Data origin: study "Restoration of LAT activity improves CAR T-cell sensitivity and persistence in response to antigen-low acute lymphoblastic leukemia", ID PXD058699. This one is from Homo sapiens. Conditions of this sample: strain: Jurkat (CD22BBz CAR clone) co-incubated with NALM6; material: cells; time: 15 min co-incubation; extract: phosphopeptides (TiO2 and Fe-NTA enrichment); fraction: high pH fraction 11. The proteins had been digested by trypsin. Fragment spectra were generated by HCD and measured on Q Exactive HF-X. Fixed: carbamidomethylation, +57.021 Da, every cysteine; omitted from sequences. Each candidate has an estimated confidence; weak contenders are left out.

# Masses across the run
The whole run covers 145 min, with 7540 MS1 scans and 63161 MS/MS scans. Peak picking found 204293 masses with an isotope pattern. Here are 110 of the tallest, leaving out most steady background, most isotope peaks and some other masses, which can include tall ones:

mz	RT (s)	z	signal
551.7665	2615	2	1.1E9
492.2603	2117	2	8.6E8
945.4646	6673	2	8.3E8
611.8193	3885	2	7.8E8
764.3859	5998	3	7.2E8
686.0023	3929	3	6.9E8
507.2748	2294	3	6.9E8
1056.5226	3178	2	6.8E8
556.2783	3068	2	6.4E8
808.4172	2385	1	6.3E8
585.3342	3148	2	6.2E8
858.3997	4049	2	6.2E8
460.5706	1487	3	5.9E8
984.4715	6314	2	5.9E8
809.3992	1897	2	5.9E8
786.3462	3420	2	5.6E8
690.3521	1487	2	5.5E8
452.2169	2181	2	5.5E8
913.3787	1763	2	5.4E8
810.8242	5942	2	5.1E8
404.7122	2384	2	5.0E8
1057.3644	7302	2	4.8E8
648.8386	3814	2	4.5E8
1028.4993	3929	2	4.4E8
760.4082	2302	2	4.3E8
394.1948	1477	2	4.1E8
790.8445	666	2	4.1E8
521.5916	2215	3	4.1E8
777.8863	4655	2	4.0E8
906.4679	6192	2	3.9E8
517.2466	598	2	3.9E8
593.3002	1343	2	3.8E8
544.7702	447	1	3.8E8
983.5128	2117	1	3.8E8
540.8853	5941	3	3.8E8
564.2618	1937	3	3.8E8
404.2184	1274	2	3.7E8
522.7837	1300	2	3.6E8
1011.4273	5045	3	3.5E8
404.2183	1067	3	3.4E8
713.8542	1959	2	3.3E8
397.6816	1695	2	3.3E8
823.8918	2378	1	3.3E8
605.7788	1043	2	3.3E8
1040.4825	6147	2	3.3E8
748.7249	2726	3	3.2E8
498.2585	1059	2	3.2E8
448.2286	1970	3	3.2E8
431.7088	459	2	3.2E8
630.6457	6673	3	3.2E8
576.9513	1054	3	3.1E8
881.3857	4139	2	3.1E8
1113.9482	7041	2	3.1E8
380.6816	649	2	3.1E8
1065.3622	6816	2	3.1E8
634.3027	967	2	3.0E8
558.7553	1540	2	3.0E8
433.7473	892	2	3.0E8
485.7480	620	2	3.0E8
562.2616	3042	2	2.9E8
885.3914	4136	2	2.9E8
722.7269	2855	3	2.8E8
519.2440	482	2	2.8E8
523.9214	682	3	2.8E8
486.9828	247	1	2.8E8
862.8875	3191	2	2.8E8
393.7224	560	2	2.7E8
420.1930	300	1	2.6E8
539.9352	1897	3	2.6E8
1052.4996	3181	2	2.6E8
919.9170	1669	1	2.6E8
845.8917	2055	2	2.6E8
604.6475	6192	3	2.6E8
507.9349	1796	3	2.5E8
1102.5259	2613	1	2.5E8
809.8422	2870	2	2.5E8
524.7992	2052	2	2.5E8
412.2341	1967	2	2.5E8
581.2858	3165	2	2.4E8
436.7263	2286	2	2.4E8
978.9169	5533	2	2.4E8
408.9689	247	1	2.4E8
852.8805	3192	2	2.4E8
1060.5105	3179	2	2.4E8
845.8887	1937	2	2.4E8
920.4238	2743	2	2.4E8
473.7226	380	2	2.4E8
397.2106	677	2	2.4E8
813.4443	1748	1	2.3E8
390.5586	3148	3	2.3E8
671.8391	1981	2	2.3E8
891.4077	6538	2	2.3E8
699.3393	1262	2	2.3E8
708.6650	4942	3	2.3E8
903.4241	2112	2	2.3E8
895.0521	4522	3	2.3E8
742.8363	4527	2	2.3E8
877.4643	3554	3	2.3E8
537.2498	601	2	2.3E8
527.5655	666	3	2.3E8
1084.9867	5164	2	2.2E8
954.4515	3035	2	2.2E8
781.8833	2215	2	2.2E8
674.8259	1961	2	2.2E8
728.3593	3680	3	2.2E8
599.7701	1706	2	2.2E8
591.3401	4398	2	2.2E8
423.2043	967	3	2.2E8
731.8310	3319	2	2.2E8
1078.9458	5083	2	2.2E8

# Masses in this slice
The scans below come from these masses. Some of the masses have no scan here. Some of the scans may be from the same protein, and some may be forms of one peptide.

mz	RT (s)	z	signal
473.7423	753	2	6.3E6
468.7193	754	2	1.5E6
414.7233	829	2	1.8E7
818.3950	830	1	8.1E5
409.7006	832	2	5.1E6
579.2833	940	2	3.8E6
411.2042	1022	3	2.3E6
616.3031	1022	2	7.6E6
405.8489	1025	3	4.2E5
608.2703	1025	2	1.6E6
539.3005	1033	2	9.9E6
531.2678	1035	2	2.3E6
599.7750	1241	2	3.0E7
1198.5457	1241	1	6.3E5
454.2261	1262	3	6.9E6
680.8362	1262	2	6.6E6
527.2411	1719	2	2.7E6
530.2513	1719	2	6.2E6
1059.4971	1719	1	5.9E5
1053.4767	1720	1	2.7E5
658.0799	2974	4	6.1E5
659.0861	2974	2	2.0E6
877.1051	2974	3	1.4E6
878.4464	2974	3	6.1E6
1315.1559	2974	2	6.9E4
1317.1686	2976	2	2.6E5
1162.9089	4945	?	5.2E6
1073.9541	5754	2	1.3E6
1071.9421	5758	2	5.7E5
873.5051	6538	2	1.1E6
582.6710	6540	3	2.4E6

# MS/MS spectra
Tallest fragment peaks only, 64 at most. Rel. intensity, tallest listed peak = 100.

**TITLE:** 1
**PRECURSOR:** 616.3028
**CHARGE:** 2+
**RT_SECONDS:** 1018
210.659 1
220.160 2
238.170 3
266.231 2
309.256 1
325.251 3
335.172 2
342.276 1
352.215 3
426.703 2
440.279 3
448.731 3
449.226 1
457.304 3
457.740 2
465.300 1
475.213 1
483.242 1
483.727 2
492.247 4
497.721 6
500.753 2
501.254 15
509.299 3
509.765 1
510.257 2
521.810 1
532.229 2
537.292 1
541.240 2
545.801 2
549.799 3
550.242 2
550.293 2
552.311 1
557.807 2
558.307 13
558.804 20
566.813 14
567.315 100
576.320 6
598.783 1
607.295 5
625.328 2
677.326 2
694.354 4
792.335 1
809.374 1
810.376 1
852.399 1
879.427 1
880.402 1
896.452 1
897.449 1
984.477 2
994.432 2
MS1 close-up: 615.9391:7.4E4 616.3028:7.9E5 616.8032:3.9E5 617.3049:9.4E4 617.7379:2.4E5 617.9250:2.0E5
Top candidate: R[+6.0201]R[+6.0201]DS[+79.9663]CLNSK[+4.0251]
Estimated probability: 99%
Protein: G2 and S phase-expressed protein 1 (GTSE1, Q9NYZ3)
Peak identities:
m/z 220.16: y2-H2O
m/z 238.17: y2
m/z 325.25: b2
m/z 335.17: b5-H3PO4++
m/z 352.22: y3
m/z 440.28: b3
m/z 448.73: b7-H3PO4++
m/z 465.30: y4
m/z 492.25: b8-H3PO4++
m/z 497.72: b7++
m/z 509.30: b4-H3PO4
m/z 532.23: b8-H2O++
m/z 541.24: b8++
m/z 567.32: precursor-H3PO4++
m/z 607.30: precursor-H2O++
m/z 625.33: y5
m/z 694.35: y6-H3PO4
m/z 792.34: y6
m/z 809.37: y7-H3PO4
m/z 852.40: a6
m/z 880.40: b6
m/z 896.45: b7-H3PO4
m/z 897.45: b7-H3PO4 13C
m/z 994.43: b7

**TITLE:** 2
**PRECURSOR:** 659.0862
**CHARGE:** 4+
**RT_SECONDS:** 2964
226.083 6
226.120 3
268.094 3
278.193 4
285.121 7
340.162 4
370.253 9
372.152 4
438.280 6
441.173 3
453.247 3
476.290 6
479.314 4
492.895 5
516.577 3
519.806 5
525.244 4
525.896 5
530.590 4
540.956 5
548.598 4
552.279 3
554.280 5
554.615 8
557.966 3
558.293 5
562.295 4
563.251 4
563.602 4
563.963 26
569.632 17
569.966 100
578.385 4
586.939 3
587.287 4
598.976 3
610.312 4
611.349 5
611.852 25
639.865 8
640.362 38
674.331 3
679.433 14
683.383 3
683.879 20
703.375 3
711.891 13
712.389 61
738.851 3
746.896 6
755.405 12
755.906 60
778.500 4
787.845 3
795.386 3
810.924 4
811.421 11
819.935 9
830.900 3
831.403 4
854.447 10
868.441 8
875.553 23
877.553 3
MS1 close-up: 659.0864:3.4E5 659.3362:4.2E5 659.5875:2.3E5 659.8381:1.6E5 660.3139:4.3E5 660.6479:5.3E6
Top candidate: IPQNPS[+79.9663]PHTHQQQNAPVTVIQSK[+4.0251]
Estimated probability: 80%
Alternatives: IPQNPSPHT[+79.9663]HQQQNAPVTVIQSK[+4.0251], probability 10%
The peaks do not settle the modification site.
Protein: AT-rich interactive domain-containing protein 2 (ARID2, Q68CP9)
Peak identities (top candidate):
m/z 438.28: y8++
m/z 453.25: b4
m/z 479.31: y4
m/z 563.25: b14+++
m/z 578.39: y5
m/z 674.33: b12-H3PO4++
m/z 679.43: y6
m/z 778.50: y7
m/z 795.39: b14-H3PO4++
m/z 830.90: b15-H3PO4++
m/z 831.40: b15-H3PO4++ 13C
m/z 875.55: y8

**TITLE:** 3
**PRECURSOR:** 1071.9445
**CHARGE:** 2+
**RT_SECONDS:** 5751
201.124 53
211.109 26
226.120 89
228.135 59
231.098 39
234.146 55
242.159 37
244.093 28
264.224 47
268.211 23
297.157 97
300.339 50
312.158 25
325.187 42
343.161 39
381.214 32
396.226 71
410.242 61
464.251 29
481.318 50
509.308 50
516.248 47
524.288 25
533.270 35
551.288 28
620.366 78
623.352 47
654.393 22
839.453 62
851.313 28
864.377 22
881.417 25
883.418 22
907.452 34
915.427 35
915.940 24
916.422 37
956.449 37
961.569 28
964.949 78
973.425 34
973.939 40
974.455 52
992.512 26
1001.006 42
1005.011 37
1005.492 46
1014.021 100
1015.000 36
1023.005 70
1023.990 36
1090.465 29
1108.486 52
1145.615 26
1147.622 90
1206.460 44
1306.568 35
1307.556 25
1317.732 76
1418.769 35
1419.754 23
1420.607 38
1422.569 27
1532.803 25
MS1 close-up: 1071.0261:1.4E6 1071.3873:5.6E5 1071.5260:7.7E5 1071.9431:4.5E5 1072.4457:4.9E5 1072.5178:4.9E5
Top candidate: VPQALNFS[+79.9663]PEESDST[+79.9663]FSK
Estimated probability: 60%
Alternatives: VPQALNFS[+79.9663]PEESDS[+79.9663]TFSK, probability 30%; VPQALNFS[+79.9663]PEES[+79.9663]DSTFSK, probability 5%
The peaks do not settle the modification site.
Protein: G2 and S phase-expressed protein 1 (GTSE1, Q9NYZ3)
Peak identities (top candidate):
m/z 234.15: y2
m/z 297.16: internal PQA
m/z 325.19: b3
m/z 381.21: y3
m/z 396.23: b4
m/z 410.24: internal PQAL
m/z 464.25: y4-H3PO4
m/z 481.32: a5
m/z 509.31: b5
m/z 524.29: internal PQALN
m/z 551.29: y5-H3PO4
m/z 623.35: b6
m/z 851.31: y7
m/z 973.43: y17-H3PO4++
m/z 1108.49: y10-H3PO4
m/z 1206.46: y10

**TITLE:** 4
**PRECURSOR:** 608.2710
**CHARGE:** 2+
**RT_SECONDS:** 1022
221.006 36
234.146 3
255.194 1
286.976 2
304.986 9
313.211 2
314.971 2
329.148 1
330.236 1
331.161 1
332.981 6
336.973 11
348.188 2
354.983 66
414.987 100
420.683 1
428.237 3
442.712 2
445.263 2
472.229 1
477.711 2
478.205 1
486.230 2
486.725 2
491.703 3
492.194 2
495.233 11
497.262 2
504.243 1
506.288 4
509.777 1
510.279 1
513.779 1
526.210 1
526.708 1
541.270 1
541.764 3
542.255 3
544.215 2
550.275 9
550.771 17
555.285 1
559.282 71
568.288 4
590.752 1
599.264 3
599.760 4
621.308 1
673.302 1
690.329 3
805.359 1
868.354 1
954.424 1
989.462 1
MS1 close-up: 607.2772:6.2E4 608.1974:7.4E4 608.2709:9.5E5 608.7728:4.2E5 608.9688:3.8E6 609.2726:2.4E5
Top candidate: RRDS[+79.9663]CLNSK
Estimated probability: 99%
Protein: G2 and S phase-expressed protein 1 (GTSE1, Q9NYZ3)
Peak identities:
m/z 234.15: y2
m/z 313.21: b2
m/z 329.15: b5-H3PO4++
m/z 331.16: y3-NH3
m/z 348.19: y3
m/z 428.24: b3
m/z 442.71: b7-H3PO4++
m/z 486.23: b8-H3PO4++
m/z 491.70: b7++
m/z 497.26: b4-H3PO4
m/z 526.21: b8-H2O++
m/z 526.71: b8-NH3++
m/z 559.28: precursor-H3PO4++
m/z 599.26: precursor-H2O++
m/z 599.76: precursor-NH3++
m/z 621.31: y5
m/z 690.33: y6-H3PO4
m/z 805.36: y7-H3PO4
m/z 868.35: b6

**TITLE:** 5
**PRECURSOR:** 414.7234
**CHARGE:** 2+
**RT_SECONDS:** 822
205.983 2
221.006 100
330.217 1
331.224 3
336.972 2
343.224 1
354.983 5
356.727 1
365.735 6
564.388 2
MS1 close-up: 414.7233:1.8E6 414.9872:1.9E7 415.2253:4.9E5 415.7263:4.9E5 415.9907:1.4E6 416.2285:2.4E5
Top candidate: S[+79.9663]PGR[+6.0201]PPK[+4.0251]
Estimated probability: 70%
Alternatives: other, probability 30%
Protein: Delta(14)-sterol reductase LBR (LBR, Q14739), if the peptide is right
Peak identities:
m/z 331.22: y6++
m/z 365.74: precursor-H3PO4++
m/z 564.39: y5

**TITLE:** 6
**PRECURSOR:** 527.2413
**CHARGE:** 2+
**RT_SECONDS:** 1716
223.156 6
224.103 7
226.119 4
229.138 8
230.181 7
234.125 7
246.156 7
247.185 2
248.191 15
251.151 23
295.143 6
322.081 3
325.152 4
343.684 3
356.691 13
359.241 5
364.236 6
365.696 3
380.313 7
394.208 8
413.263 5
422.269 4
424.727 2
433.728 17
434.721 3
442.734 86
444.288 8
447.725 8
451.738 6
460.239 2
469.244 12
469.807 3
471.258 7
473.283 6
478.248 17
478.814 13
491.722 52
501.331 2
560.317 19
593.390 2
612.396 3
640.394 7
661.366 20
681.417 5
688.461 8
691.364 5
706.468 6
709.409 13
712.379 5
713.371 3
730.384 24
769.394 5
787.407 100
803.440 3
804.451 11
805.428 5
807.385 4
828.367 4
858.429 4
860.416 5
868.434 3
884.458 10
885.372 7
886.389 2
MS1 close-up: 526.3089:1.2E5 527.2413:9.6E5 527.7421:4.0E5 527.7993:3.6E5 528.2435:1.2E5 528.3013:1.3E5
Top candidate: APGS[+79.9663]TSNLAR
Estimated probability: 99%
Protein: G2 and S phase-expressed protein 1 (GTSE1, Q9NYZ3)
Peak identities:
m/z 226.12: b3
m/z 246.16: y2
m/z 295.14: b4-H3PO4
m/z 322.08: internal PGS[+79.9663]
m/z 359.24: y3
m/z 365.70: y7-H3PO4++
m/z 394.21: y8-H3PO4++
m/z 442.73: y9-H3PO4++
m/z 473.28: y4
m/z 478.25: precursor-H3PO4++
m/z 491.72: y9++
m/z 560.32: y5
m/z 661.37: y6
m/z 730.38: y7-H3PO4
m/z 787.41: y8-H3PO4
m/z 828.37: y7
m/z 884.46: y9-H3PO4

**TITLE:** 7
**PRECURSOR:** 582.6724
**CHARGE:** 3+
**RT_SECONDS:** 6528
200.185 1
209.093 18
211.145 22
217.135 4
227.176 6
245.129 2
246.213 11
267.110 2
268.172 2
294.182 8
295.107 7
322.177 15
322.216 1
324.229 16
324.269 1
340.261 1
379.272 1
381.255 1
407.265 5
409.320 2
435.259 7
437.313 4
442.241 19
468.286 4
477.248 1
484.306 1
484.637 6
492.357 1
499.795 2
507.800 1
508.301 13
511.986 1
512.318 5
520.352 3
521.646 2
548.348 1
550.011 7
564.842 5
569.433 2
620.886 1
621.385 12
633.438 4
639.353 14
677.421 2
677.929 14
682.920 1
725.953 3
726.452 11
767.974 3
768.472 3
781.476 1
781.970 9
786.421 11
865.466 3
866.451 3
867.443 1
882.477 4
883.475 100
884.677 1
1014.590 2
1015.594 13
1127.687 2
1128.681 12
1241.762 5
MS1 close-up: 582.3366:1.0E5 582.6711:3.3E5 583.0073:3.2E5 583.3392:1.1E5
Top candidate: LT[+79.9663]PLILK[+4.0251]PFGNSISR[+6.0201]
Estimated probability: 99%
Protein: Delta(14)-sterol reductase LBR (LBR, Q14739)
Peak identities:
m/z 211.15: internal PL
m/z 217.14: internal PF-CO
m/z 227.18: internal LI
m/z 245.13: internal PF
m/z 246.21: internal LK[+4.0251]
m/z 267.11: a2
m/z 268.17: y2
m/z 294.18: b3-H3PO4
m/z 295.11: b2
m/z 324.23: internal PLI
m/z 340.26: internal LIL
m/z 381.26: y3
m/z 407.27: b4-H3PO4
m/z 437.31: internal PLIL
m/z 442.24: y8++
m/z 468.29: y4
m/z 484.64: y13+++
m/z 508.30: y9++
m/z 520.35: b5-H3PO4
m/z 550.01: precursor-H3PO4+++
m/z 564.84: y10++
m/z 569.43: internal PLILK[+4.0251]
m/z 621.39: y11++
m/z 633.44: b6-H3PO4
m/z 639.35: y6
m/z 677.93: y12++
m/z 726.45: y13++
m/z 767.97: y14-H3PO4++
m/z 768.47: y14-H3PO4++ 13C
m/z 786.42: y7
m/z 865.47: y8-H2O
m/z 866.45: y8-NH3
m/z 883.48: y8
m/z 1015.59: y9
m/z 1128.68: y10
m/z 1241.76: y11

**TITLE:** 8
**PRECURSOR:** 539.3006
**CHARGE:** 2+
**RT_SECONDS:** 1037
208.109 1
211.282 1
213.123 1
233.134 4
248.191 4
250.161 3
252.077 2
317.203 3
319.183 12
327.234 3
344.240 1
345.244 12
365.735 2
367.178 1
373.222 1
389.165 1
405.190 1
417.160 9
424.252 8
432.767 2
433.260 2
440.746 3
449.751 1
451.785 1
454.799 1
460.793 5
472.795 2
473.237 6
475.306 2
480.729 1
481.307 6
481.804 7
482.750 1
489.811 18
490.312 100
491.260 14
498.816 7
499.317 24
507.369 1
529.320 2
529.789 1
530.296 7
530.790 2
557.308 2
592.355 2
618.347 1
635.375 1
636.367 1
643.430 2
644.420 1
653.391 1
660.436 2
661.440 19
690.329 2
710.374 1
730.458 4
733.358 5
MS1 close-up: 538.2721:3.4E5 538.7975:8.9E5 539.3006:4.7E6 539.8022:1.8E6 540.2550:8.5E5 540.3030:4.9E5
Top candidate: SR[+6.0201]S[+79.9663]PGR[+6.0201]PPK[+4.0251]
Estimated probability: 99%
Protein: Delta(14)-sterol reductase LBR (LBR, Q14739)
Peak identities:
m/z 233.13: b2-NH3
m/z 248.19: y2
m/z 250.16: b2
m/z 317.20: internal PGR[+6.0201]
m/z 319.18: b3-H3PO4
m/z 327.23: y3-H2O
m/z 345.24: y3
m/z 365.74: y7-H3PO4++
m/z 367.18: b6++
m/z 389.17: a3
m/z 417.16: b3
m/z 490.31: precursor-H3PO4++
m/z 507.37: y4
m/z 530.30: precursor-H2O++
m/z 530.79: precursor-NH3++
m/z 635.38: b6-H3PO4
m/z 644.42: y6-NH3
m/z 661.44: y6
m/z 730.46: y7-H3PO4
m/z 733.36: b6

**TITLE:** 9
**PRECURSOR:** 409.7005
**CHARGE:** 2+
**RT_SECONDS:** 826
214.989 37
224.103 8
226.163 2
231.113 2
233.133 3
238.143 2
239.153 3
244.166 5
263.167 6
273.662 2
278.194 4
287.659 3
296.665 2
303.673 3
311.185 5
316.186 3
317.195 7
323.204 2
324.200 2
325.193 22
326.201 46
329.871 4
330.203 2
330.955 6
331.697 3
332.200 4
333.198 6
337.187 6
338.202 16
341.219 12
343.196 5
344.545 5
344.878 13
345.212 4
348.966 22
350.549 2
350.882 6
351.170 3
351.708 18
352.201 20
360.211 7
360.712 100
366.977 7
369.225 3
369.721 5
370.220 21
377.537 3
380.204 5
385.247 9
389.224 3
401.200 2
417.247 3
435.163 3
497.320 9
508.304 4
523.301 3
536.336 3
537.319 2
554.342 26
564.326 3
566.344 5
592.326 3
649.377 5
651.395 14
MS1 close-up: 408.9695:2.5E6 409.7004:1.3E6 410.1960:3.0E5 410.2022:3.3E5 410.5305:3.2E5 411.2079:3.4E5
Top candidate: S[+79.9663]PGRPPK
Estimated probability: 99%
Protein: Delta(14)-sterol reductase LBR (LBR, Q14739)
Peak identities:
m/z 224.10: b3-H3PO4
m/z 244.17: y2
m/z 287.66: b6-H3PO4++
m/z 311.19: internal PGR
m/z 326.20: y6++
m/z 341.22: y3
m/z 360.71: precursor-H3PO4++
m/z 380.20: b4-H3PO4
m/z 497.32: y4
m/z 537.32: y5-NH3
m/z 554.34: y5
m/z 651.40: y6

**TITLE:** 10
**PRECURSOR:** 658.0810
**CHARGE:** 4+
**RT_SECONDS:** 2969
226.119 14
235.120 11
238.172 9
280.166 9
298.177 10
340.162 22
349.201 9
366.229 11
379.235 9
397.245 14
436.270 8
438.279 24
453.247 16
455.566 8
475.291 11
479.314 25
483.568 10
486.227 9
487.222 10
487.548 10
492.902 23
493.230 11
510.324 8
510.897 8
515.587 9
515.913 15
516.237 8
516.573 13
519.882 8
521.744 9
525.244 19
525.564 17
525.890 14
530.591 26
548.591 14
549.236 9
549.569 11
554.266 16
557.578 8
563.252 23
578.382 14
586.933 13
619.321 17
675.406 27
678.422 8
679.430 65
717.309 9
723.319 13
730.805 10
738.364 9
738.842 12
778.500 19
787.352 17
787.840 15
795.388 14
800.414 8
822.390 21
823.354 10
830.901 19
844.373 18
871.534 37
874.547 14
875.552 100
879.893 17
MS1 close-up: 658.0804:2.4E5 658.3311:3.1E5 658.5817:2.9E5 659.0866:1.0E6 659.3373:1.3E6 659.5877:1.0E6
Top candidate: IPQNPS[+79.9663]PHTHQQQNAPVTVIQSK
Estimated probability: 85%
Alternatives: other, probability 15%
Protein: AT-rich interactive domain-containing protein 2 (ARID2, Q68CP9)
Peak identities:
m/z 280.17: internal PVT-H2O
m/z 298.18: internal PVT
m/z 340.16: internal PQN
m/z 397.25: internal PVTV
m/z 436.27: y8++
m/z 453.25: b4
m/z 475.29: y4
m/z 525.24: b13+++
m/z 563.25: b14+++
m/z 586.93: b15+++
m/z 619.32: b6-H3PO4
m/z 675.41: y6
m/z 717.31: b6
m/z 723.32: b12++
m/z 738.36: b13-H3PO4++
m/z 787.35: b13++
m/z 795.39: b14-H3PO4++
m/z 830.90: b15-H3PO4++
m/z 844.37: b14++
m/z 871.53: y8
m/z 879.89: b15++

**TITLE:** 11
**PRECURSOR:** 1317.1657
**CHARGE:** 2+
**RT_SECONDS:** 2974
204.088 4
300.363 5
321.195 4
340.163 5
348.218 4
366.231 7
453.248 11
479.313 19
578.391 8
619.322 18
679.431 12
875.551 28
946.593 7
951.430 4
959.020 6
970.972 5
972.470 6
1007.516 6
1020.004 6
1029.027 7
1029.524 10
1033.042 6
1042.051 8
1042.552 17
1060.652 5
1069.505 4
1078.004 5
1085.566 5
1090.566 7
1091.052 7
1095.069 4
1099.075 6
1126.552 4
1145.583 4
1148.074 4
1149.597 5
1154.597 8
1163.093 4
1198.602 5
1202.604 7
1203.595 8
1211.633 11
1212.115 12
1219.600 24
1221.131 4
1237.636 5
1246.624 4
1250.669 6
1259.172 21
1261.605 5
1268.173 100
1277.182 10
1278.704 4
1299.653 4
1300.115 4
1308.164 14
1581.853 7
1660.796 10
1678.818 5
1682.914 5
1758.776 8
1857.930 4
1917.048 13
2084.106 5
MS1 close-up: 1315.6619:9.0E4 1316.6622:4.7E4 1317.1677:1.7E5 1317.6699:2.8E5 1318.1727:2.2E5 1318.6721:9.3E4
Against scan 10, the neutral mass is about 4.02 Da heavier. The peaks in common include scan 10's b4. Moved by the same mass: that scan's y4 to 479.31, y6 to 679.43, y8 to 875.55.
Top candidate: IPQNPS[+79.9663]PHTHQQQNAPVTVIQSK[+4.0251]
Estimated probability: 99%
Protein: AT-rich interactive domain-containing protein 2 (ARID2, Q68CP9)
Peak identities:
m/z 321.20: b3-H2O
m/z 340.16: internal PQN
m/z 348.22: y3-H2O
m/z 366.23: y3
m/z 453.25: b4
m/z 479.31: y4
m/z 578.39: y5
m/z 619.32: b6-H3PO4
m/z 679.43: y6
m/z 875.55: y8
m/z 946.59: y9
m/z 959.02: y17++
m/z 1029.03: b19-H3PO4++
m/z 1029.52: b19-H3PO4++ 13C
m/z 1042.05: y19-H3PO4++
m/z 1042.55: y19-H3PO4++ 13C
m/z 1069.51: b19-NH3++
m/z 1078.00: b19++
m/z 1085.57: b20-H3PO4++
m/z 1091.05: y19++
m/z 1099.08: y20-H3PO4++
m/z 1148.07: y20++
m/z 1149.60: b21-H3PO4++
m/z 1163.09: y21-H3PO4++
m/z 1198.60: b21++
m/z 1203.60: y21-NH3++
m/z 1211.63: y22-H3PO4++
m/z 1212.12: y21++
m/z 1219.60: b11-H3PO4
m/z 1268.17: precursor-H3PO4++
m/z 1308.16: precursor-H2O++
m/z 1581.85: y14
m/z 1660.80: b15-H3PO4
m/z 1682.91: y15
m/z 1758.78: b15
m/z 1917.05: y17

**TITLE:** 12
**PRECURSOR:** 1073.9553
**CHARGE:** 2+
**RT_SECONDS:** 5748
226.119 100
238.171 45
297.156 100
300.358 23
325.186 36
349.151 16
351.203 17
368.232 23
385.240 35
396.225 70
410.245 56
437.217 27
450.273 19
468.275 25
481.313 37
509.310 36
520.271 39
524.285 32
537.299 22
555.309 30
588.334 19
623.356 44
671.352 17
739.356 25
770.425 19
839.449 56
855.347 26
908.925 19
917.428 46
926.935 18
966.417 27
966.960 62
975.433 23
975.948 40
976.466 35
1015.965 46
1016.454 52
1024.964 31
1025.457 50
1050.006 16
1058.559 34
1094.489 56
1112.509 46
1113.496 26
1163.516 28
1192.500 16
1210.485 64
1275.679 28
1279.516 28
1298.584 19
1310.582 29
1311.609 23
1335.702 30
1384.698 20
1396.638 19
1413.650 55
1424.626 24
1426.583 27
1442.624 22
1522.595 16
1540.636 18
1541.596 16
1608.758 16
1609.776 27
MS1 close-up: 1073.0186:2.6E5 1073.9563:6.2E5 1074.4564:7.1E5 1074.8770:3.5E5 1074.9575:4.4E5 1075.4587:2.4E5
Top candidate: VPQALNFS[+79.9663]PEESDST[+79.9663]FSK[+4.0251]
Estimated probability: 60%
Alternatives: VPQALNFS[+79.9663]PEESDS[+79.9663]TFSK[+4.0251], probability 30%
The peaks do not settle the modification site.
Protein: G2 and S phase-expressed protein 1 (GTSE1, Q9NYZ3)
Peak identities (top candidate):
m/z 238.17: y2
m/z 297.16: internal PQA
m/z 325.19: b3
m/z 368.23: a4
m/z 385.24: y3
m/z 396.23: b4
m/z 468.28: y4-H3PO4
m/z 481.31: a5
m/z 509.31: b5
m/z 524.29: internal PQALN
m/z 555.31: y5-H3PO4
m/z 623.36: b6
m/z 671.35: internal PQALNF
m/z 770.43: b7
m/z 839.45: b8-H3PO4
m/z 855.35: y7
m/z 975.43: y17-H3PO4++
m/z 1024.96: precursor-H3PO4++
m/z 1025.46: precursor-H3PO4++ 13C
m/z 1112.51: y10-H3PO4
m/z 1163.52: b10
m/z 1210.49: y10
m/z 1279.52: y11-H3PO4
m/z 1396.64: b13-H3PO4
m/z 1426.58: y12-H3PO4

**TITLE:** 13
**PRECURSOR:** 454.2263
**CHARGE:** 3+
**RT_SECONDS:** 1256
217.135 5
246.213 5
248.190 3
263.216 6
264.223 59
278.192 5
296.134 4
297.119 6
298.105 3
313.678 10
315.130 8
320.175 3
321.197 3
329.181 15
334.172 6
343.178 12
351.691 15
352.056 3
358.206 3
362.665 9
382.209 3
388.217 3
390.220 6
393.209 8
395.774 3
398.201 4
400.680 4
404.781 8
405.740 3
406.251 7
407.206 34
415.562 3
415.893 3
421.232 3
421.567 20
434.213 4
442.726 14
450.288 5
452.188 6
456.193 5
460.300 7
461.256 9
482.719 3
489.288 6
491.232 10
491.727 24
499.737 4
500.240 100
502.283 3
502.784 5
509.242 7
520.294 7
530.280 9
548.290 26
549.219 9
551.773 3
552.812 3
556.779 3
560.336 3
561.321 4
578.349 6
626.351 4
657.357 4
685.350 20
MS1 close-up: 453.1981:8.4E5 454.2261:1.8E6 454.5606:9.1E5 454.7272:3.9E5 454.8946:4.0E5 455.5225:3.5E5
Top candidate: R[+6.0201]SAS[+79.9663]ASHQADIK[+4.0251]
Estimated probability: 75%
Alternatives: R[+6.0201]SASAS[+79.9663]HQADIK[+4.0251], probability 20%; R[+6.0201]S[+79.9663]ASASHQADIK[+4.0251], probability 5%
The peaks do not settle the modification site.
Protein: Delta(14)-sterol reductase LBR (LBR, Q14739)
Peak identities (top candidate):
m/z 217.14: y4-NH3++
m/z 246.21: y2-H2O
m/z 264.22: y2
m/z 296.13: internal ASH
m/z 315.13: internal QAD
m/z 321.20: b3
m/z 343.18: b7-H3PO4++
m/z 358.21: y6++
m/z 390.22: b4-H3PO4
m/z 393.21: y7-NH3++
m/z 407.21: b8-H3PO4++
m/z 421.57: precursor-H3PO4+++
m/z 442.73: b9-H3PO4++
m/z 450.29: y4
m/z 452.19: internal HQAD
m/z 456.19: b8++
m/z 461.26: b5-H3PO4
m/z 500.24: b10-H3PO4++
m/z 548.29: b6-H3PO4
m/z 549.22: b10++
m/z 556.78: b11-H3PO4++
m/z 560.34: y5-H2O
m/z 561.32: y5-NH3
m/z 578.35: y5
m/z 685.35: b7-H3PO4

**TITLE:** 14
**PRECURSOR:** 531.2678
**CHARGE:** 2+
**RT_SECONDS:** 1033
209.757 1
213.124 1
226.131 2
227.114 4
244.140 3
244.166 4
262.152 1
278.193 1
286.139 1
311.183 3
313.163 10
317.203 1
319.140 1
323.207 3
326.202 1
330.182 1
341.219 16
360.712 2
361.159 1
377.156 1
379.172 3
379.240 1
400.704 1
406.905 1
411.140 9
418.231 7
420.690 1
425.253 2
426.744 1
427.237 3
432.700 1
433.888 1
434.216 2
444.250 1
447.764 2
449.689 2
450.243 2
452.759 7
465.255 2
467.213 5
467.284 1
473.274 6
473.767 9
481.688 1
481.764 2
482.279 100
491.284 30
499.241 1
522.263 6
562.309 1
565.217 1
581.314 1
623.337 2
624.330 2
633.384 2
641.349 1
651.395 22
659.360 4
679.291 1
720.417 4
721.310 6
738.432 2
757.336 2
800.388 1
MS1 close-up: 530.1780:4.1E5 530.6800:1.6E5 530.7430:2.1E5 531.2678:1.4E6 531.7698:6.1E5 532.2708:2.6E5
Relative to scan 9, this peptide measures about 243.13 Da heavier. Shared peaks include scan 9's y2, y3, y6 and y6++.
Top candidate: SRS[+79.9663]PGRPPK
Estimated probability: 99%
Protein: Delta(14)-sterol reductase LBR (LBR, Q14739)
Peak identities:
m/z 226.13: b2-H2O
m/z 227.11: b2-NH3
m/z 244.14: b2
m/z 244.17: y2
m/z 311.18: internal PGR
m/z 313.16: b3-H3PO4
m/z 323.21: y3-H2O
m/z 326.20: y6++
m/z 341.22: y3
m/z 360.71: y7-H3PO4++
m/z 361.16: b6++
m/z 411.14: b3
m/z 482.28: precursor-H3PO4++
m/z 522.26: precursor-H2O++
m/z 565.22: b5
m/z 623.34: b6-H3PO4
m/z 651.40: y6
m/z 720.42: y7-H3PO4
m/z 721.31: b6
m/z 800.39: y7-H2O

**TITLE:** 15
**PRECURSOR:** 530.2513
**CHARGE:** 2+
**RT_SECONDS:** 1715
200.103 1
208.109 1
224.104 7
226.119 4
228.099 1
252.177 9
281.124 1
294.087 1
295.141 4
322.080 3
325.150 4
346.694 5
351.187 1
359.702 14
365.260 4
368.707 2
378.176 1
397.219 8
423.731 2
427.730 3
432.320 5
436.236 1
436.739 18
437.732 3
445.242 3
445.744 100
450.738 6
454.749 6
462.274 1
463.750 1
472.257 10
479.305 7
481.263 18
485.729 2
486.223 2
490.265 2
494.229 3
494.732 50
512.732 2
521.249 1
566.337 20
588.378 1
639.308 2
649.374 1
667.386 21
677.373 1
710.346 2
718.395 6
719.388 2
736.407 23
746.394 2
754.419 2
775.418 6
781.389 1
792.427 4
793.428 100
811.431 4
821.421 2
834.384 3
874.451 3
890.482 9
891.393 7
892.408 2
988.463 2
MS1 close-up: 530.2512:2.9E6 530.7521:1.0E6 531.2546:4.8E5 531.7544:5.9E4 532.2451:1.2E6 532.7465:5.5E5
Relative to scan 6, this peptide measures about 6.02 Da heavier. The peaks in common include that scan's b3. Moved by the same mass: scan 6's y2 to 252.18, y3 to 365.26, y4 to 479.31, y5 to 566.34, y6 to 667.39.
Top candidate: APGS[+79.9663]TSNLAR[+6.0201]
Estimated probability: 99%
Protein: G2 and S phase-expressed protein 1 (GTSE1, Q9NYZ3)
Peak identities:
m/z 208.11: b3-H2O
m/z 226.12: b3
m/z 252.18: y2
m/z 295.14: b4-H3PO4
m/z 322.08: internal PGS[+79.9663]
m/z 365.26: y3
m/z 368.71: y7-H3PO4++
m/z 397.22: y8-H3PO4++
m/z 445.74: y9-H3PO4++
m/z 462.27: y4-NH3
m/z 479.31: y4
m/z 481.26: precursor-H3PO4++
m/z 485.73: y9-H2O++
m/z 486.22: y9-NH3++
m/z 494.73: y9++
m/z 521.25: precursor-H2O++
m/z 566.34: y5
m/z 649.37: y6-H2O
m/z 667.39: y6
m/z 710.35: b8-H3PO4
m/z 736.41: y7-H3PO4
m/z 781.39: b9-H3PO4
m/z 793.43: y8-H3PO4
m/z 834.38: y7
m/z 890.48: y9-H3PO4
m/z 988.46: y9

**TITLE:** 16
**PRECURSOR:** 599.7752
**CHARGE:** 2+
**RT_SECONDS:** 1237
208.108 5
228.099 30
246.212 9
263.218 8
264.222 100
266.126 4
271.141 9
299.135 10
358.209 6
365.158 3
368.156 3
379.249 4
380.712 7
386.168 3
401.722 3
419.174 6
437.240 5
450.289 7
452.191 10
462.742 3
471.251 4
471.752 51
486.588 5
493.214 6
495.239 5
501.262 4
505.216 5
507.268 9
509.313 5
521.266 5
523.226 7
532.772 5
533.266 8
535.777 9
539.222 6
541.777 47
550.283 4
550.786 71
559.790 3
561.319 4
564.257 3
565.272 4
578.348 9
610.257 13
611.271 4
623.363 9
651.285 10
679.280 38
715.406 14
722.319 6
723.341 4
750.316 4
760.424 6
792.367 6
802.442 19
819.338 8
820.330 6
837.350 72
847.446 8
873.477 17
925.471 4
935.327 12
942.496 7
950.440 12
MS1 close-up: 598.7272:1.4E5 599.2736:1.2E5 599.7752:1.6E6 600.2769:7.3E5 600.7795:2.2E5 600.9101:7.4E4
Top candidate: SAS[+79.9663]ASHQADIK[+4.0251]
Estimated probability: 98%
Protein: Delta(14)-sterol reductase LBR (LBR, Q14739)
Peak identities:
m/z 228.10: b3-H3PO4
m/z 246.21: y2-H2O
m/z 264.22: y2
m/z 266.13: internal HQ
m/z 299.14: b4-H3PO4
m/z 358.21: y6++
m/z 379.25: y3
m/z 386.17: b5-H3PO4
m/z 401.72: y7++
m/z 419.17: b9-H3PO4++
m/z 437.24: y8++
m/z 450.29: y4
m/z 452.19: internal HQAD
m/z 471.75: y9-H3PO4++
m/z 507.27: y10-H3PO4++
m/z 523.23: b6-H3PO4
m/z 550.79: precursor-H3PO4++
m/z 561.32: y5-NH3
m/z 578.35: y5
m/z 651.29: b7-H3PO4
m/z 715.41: y6
m/z 722.32: b8-H3PO4
m/z 802.44: y7
m/z 837.35: b9-H3PO4
m/z 873.48: y8
m/z 935.33: b9
m/z 942.50: y9-H3PO4
m/z 950.44: b10-H3PO4

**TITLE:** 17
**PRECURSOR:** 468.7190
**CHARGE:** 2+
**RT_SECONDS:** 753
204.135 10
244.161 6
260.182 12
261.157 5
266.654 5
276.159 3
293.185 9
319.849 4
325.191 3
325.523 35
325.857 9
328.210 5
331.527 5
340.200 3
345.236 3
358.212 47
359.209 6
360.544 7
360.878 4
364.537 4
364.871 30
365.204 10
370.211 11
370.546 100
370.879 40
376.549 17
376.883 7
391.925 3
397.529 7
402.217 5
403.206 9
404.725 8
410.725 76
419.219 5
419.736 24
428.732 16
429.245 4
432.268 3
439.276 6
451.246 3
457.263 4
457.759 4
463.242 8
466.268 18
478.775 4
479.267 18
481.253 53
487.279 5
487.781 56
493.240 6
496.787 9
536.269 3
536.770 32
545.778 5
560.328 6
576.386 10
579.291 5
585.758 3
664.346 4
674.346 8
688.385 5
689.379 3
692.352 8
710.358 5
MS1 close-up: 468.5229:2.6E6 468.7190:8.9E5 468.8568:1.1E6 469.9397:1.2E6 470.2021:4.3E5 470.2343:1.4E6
Top candidate: RGPST[+79.9663]PGGK
Estimated probability: 70%
Alternatives: RGPS[+79.9663]TPGGK, probability 30%
The peaks do not settle the modification site.
Protein: AT-rich interactive domain-containing protein 2 (ARID2, Q68CP9)
Peak identities (top candidate):
m/z 204.14: y2
m/z 261.16: y3
m/z 340.20: y4-H2O
m/z 358.21: y4
m/z 419.74: precursor-H3PO4++
m/z 481.25: b5-H3PO4
m/z 692.35: b8-H3PO4

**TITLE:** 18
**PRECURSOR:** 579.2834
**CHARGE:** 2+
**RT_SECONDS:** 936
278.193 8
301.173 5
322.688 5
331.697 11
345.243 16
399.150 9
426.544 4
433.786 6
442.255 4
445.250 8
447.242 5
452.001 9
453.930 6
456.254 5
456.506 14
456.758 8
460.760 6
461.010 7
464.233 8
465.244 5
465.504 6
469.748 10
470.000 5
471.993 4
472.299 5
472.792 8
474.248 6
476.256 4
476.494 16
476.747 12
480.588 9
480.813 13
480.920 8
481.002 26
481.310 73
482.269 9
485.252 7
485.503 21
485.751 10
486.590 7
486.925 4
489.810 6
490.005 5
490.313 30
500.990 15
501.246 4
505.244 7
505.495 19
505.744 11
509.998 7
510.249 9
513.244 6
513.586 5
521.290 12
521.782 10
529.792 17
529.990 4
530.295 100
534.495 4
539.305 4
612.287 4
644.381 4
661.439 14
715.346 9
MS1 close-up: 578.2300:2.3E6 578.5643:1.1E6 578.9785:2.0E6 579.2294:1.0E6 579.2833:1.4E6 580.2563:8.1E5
Top candidate: S[+79.9663]R[+6.0201]S[+79.9663]PGR[+6.0201]PPK[+4.0251]
Estimated probability: 35%
Alternatives: other, probability 65%
Protein: Delta(14)-sterol reductase LBR (LBR, Q14739), if the peptide is right
Peak identities:
m/z 345.24: y3
m/z 399.15: b3-H3PO4
m/z 530.30: precursor-H3PO4++
m/z 661.44: y6
m/z 715.35: b6-H3PO4

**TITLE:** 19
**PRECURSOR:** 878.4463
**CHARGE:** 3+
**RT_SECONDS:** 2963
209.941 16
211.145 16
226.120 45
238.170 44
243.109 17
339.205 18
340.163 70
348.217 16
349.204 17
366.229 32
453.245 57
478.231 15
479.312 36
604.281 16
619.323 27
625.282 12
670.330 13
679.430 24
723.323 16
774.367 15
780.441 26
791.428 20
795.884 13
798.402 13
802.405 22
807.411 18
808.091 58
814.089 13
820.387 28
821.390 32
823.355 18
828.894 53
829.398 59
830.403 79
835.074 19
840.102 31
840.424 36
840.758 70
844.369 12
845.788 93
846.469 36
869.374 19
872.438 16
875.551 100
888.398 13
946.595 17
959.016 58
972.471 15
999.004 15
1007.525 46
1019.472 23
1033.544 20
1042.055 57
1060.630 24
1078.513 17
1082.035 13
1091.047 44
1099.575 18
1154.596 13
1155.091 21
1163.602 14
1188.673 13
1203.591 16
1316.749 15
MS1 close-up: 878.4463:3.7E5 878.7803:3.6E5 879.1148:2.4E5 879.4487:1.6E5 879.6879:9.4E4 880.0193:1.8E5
The same neutral mass as scan 11, in a different charge state and at about the same time. The peaks in common include that scan's b4, y3, y4, y6, y8, y9, y17++ and y19++.
Top candidate: IPQNPS[+79.9663]PHTHQQQNAPVTVIQSK[+4.0251]
Estimated probability: 98%
Protein: AT-rich interactive domain-containing protein 2 (ARID2, Q68CP9)
Peak identities:
m/z 211.15: b2
m/z 226.12: internal PQ
m/z 238.17: y2
m/z 243.11: internal QN
m/z 339.21: b3
m/z 340.16: internal PQN
m/z 348.22: y3-H2O
m/z 349.20: y3-NH3
m/z 366.23: y3
m/z 453.25: b4
m/z 479.31: y4
m/z 619.32: b6-H3PO4
m/z 679.43: y6
m/z 723.32: b12++
m/z 791.43: y14++
m/z 844.37: b14++
m/z 845.79: precursor-H3PO4+++
m/z 872.44: precursor-H2O+++
m/z 875.55: y8
m/z 946.60: y9
m/z 959.02: y17++
m/z 1019.47: b18-H2O++
m/z 1042.06: y19-H3PO4++
m/z 1060.63: y10
m/z 1082.04: y19-H2O++
m/z 1091.05: y19++
m/z 1203.59: y21-NH3++
m/z 1316.75: y12

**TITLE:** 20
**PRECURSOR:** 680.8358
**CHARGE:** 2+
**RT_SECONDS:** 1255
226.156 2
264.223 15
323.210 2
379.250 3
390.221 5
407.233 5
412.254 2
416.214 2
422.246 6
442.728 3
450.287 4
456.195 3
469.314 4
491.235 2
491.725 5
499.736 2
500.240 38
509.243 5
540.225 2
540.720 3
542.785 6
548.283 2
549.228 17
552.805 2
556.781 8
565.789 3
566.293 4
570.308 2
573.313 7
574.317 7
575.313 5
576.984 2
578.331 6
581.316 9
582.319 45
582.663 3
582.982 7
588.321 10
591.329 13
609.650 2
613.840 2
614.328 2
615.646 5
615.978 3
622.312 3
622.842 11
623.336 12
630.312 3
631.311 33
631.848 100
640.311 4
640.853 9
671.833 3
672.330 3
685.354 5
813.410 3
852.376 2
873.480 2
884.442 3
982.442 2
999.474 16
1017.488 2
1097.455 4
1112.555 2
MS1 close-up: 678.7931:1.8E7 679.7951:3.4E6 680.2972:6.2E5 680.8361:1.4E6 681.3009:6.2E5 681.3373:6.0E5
Against scan 16, this peptide measures about 162.12 Da heavier. Recurring here: that scan's y2, y3, y4 and y8. Shifted by that mass: that scan's b9 to 1097.46 (b10 here).
Top candidate: R[+6.0201]SAS[+79.9663]ASHQADIK[+4.0251]
Estimated probability: 70%
Alternatives: R[+6.0201]S[+79.9663]ASASHQADIK[+4.0251], probability 25%; R[+6.0201]SASAS[+79.9663]HQADIK[+4.0251], probability 5%
The peaks do not settle the modification site.
Protein: Delta(14)-sterol reductase LBR (LBR, Q14739)
Peak identities (top candidate):
m/z 264.22: y2
m/z 379.25: y3
m/z 390.22: b4-H3PO4
m/z 442.73: b9-H3PO4++
m/z 450.29: y4
m/z 456.20: b8++
m/z 500.24: b10-H3PO4++
m/z 540.23: b10-H2O++
m/z 540.72: b10-NH3++
m/z 549.23: b10++
m/z 556.78: b11-H3PO4++
m/z 631.85: precursor-H3PO4++
m/z 671.83: precursor-H2O++
m/z 672.33: precursor-NH3++
m/z 685.35: b7-H3PO4
m/z 813.41: b8-H3PO4
m/z 873.48: y8
m/z 884.44: b9-H3PO4
m/z 999.47: b10-H3PO4
m/z 1097.46: b10
m/z 1112.56: b11-H3PO4

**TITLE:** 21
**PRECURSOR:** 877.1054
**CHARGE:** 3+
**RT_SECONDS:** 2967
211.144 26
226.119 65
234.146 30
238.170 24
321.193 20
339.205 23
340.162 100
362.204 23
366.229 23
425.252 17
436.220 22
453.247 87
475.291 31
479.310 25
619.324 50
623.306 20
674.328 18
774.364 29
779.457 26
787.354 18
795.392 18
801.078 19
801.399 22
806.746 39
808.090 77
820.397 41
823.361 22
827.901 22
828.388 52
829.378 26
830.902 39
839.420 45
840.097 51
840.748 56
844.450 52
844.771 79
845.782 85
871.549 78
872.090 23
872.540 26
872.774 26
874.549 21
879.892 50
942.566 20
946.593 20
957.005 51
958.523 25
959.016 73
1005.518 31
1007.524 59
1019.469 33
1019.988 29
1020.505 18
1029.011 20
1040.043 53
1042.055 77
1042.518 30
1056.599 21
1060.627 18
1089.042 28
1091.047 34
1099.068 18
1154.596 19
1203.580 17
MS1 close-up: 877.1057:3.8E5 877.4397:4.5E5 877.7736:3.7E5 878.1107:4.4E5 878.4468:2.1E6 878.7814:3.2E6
Same neutral mass as scan 10, in a different charge state and at about the same time. Shared peaks include scan 10's b4, b13++, b15++ and y4.
Top candidate: IPQNPS[+79.9663]PHTHQQQNAPVTVIQSK
Estimated probability: 99%
Protein: AT-rich interactive domain-containing protein 2 (ARID2, Q68CP9)
Peak identities:
m/z 211.14: b2
m/z 234.15: y2
m/z 321.19: b3-H2O
m/z 339.21: b3
m/z 340.16: internal PQN
m/z 362.20: y3
m/z 425.25: a4
m/z 436.22: b4-NH3
m/z 453.25: b4
m/z 475.29: y4
m/z 619.32: b6-H3PO4
m/z 674.33: b12-H3PO4++
m/z 787.35: b13++
m/z 795.39: b14-H3PO4++
m/z 830.90: b15-H3PO4++
m/z 844.45: precursor-H3PO4+++
m/z 879.89: b15++
m/z 942.57: y9
m/z 957.01: y17++
m/z 1019.47: b18-H2O++
m/z 1029.01: b19-H3PO4++
m/z 1040.04: y19-H3PO4++
m/z 1056.60: y10
m/z 1089.04: y19++

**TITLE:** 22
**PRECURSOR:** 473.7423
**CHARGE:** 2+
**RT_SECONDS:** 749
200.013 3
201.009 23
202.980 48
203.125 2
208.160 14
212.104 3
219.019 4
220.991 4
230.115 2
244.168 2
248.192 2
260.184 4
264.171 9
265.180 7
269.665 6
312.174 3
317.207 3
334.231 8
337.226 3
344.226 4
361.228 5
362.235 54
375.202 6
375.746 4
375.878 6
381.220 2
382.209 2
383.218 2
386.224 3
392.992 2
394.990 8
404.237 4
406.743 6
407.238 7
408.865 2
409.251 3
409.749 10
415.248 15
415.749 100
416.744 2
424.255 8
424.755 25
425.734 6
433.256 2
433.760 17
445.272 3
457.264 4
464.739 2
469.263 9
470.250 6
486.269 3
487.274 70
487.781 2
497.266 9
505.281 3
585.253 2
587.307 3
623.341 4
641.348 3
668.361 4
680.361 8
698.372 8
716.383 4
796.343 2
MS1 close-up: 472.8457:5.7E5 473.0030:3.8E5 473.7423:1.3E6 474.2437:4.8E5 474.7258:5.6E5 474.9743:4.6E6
Top candidate: R[+6.0201]GPST[+79.9663]PGGK[+4.0251]
Estimated probability: 98%
Protein: AT-rich interactive domain-containing protein 2 (ARID2, Q68CP9)
Peak identities:
m/z 203.13: b2-NH3
m/z 208.16: y2
m/z 212.10: internal PGG
m/z 265.18: y3
m/z 317.21: b3
m/z 344.23: y4-H2O
m/z 362.24: y4
m/z 386.22: b4-H2O
m/z 404.24: b4
m/z 424.76: precursor-H3PO4++
m/z 445.27: y5-H3PO4
m/z 464.74: precursor-H2O++
m/z 487.27: b5-H3PO4
m/z 585.25: b5
m/z 641.35: b7-H3PO4
m/z 698.37: b8-H3PO4
m/z 796.34: b8

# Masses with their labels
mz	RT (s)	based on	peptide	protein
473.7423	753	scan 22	R[+6.0201]GPST[+79.9663]PGGK[+4.0251]	ARID2
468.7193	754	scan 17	RGPST[+79.9663]PGGK (site uncertain)	ARID2
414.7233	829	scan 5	S[+79.9663]PGR[+6.0201]PPK[+4.0251] (uncertain)	LBR, if the peptide is right
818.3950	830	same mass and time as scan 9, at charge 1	S[+79.9663]PGRPPK	LBR
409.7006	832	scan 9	S[+79.9663]PGRPPK	LBR
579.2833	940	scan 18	S[+79.9663]R[+6.0201]S[+79.9663]PGR[+6.0201]PPK[+4.0251] (only a guess)	LBR, if the peptide is right
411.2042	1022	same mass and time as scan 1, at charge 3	R[+6.0201]R[+6.0201]DS[+79.9663]CLNSK[+4.0251]	GTSE1
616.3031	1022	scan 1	R[+6.0201]R[+6.0201]DS[+79.9663]CLNSK[+4.0251]	GTSE1
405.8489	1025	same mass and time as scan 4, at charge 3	RRDS[+79.9663]CLNSK	GTSE1
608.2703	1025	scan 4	RRDS[+79.9663]CLNSK	GTSE1
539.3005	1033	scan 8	SR[+6.0201]S[+79.9663]PGR[+6.0201]PPK[+4.0251]	LBR
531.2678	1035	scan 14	SRS[+79.9663]PGRPPK	LBR
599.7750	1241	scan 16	SAS[+79.9663]ASHQADIK[+4.0251]	LBR
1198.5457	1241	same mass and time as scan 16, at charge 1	SAS[+79.9663]ASHQADIK[+4.0251]	LBR
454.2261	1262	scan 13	R[+6.0201]SAS[+79.9663]ASHQADIK[+4.0251] (site uncertain)	LBR
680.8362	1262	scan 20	R[+6.0201]SAS[+79.9663]ASHQADIK[+4.0251] (site uncertain)	LBR
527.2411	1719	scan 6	APGS[+79.9663]TSNLAR	GTSE1
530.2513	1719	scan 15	APGS[+79.9663]TSNLAR[+6.0201]	GTSE1
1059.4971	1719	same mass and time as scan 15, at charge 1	APGS[+79.9663]TSNLAR[+6.0201]	GTSE1
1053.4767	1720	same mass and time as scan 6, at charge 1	APGS[+79.9663]TSNLAR	GTSE1
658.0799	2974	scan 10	IPQNPS[+79.9663]PHTHQQQNAPVTVIQSK	ARID2
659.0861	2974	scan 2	IPQNPS[+79.9663]PHTHQQQNAPVTVIQSK[+4.0251] (site uncertain)	ARID2
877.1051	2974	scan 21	IPQNPS[+79.9663]PHTHQQQNAPVTVIQSK	ARID2
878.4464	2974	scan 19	IPQNPS[+79.9663]PHTHQQQNAPVTVIQSK[+4.0251]	ARID2
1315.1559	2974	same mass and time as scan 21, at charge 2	IPQNPS[+79.9663]PHTHQQQNAPVTVIQSK	ARID2
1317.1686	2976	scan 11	IPQNPS[+79.9663]PHTHQQQNAPVTVIQSK[+4.0251]	ARID2
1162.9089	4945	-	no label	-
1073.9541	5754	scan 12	VPQALNFS[+79.9663]PEESDST[+79.9663]FSK[+4.0251] (site uncertain)	GTSE1
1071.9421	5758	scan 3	VPQALNFS[+79.9663]PEESDST[+79.9663]FSK (site uncertain)	GTSE1
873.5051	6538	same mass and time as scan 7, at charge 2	LT[+79.9663]PLILK[+4.0251]PFGNSISR[+6.0201]	LBR
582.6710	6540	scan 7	LT[+79.9663]PLILK[+4.0251]PFGNSISR[+6.0201]	LBR

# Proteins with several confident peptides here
- Scans 1, 3, 4, 6, 12 and 15: 3 peptides of G2 and S phase-expressed protein 1 (GTSE1, Q9NYZ3). These scans cover residues 319-328, 451-459 and 604-621 of its 739 residues.
- Scans 2, 10, 11, 17, 19, 21 and 22: 2 peptides of AT-rich interactive domain-containing protein 2 (ARID2, Q68CP9). These scans cover residues 684-706 and 1068-1076 of its 1835 residues.
- Scans 7, 8, 9, 13, 14, 16 and 20: 5 peptides of Delta(14)-sterol reductase LBR (LBR, Q14739). These scans cover residues 84-92, 96-107 and 117-131 of its 615 residues. Scans 5 and 18 may belong here too.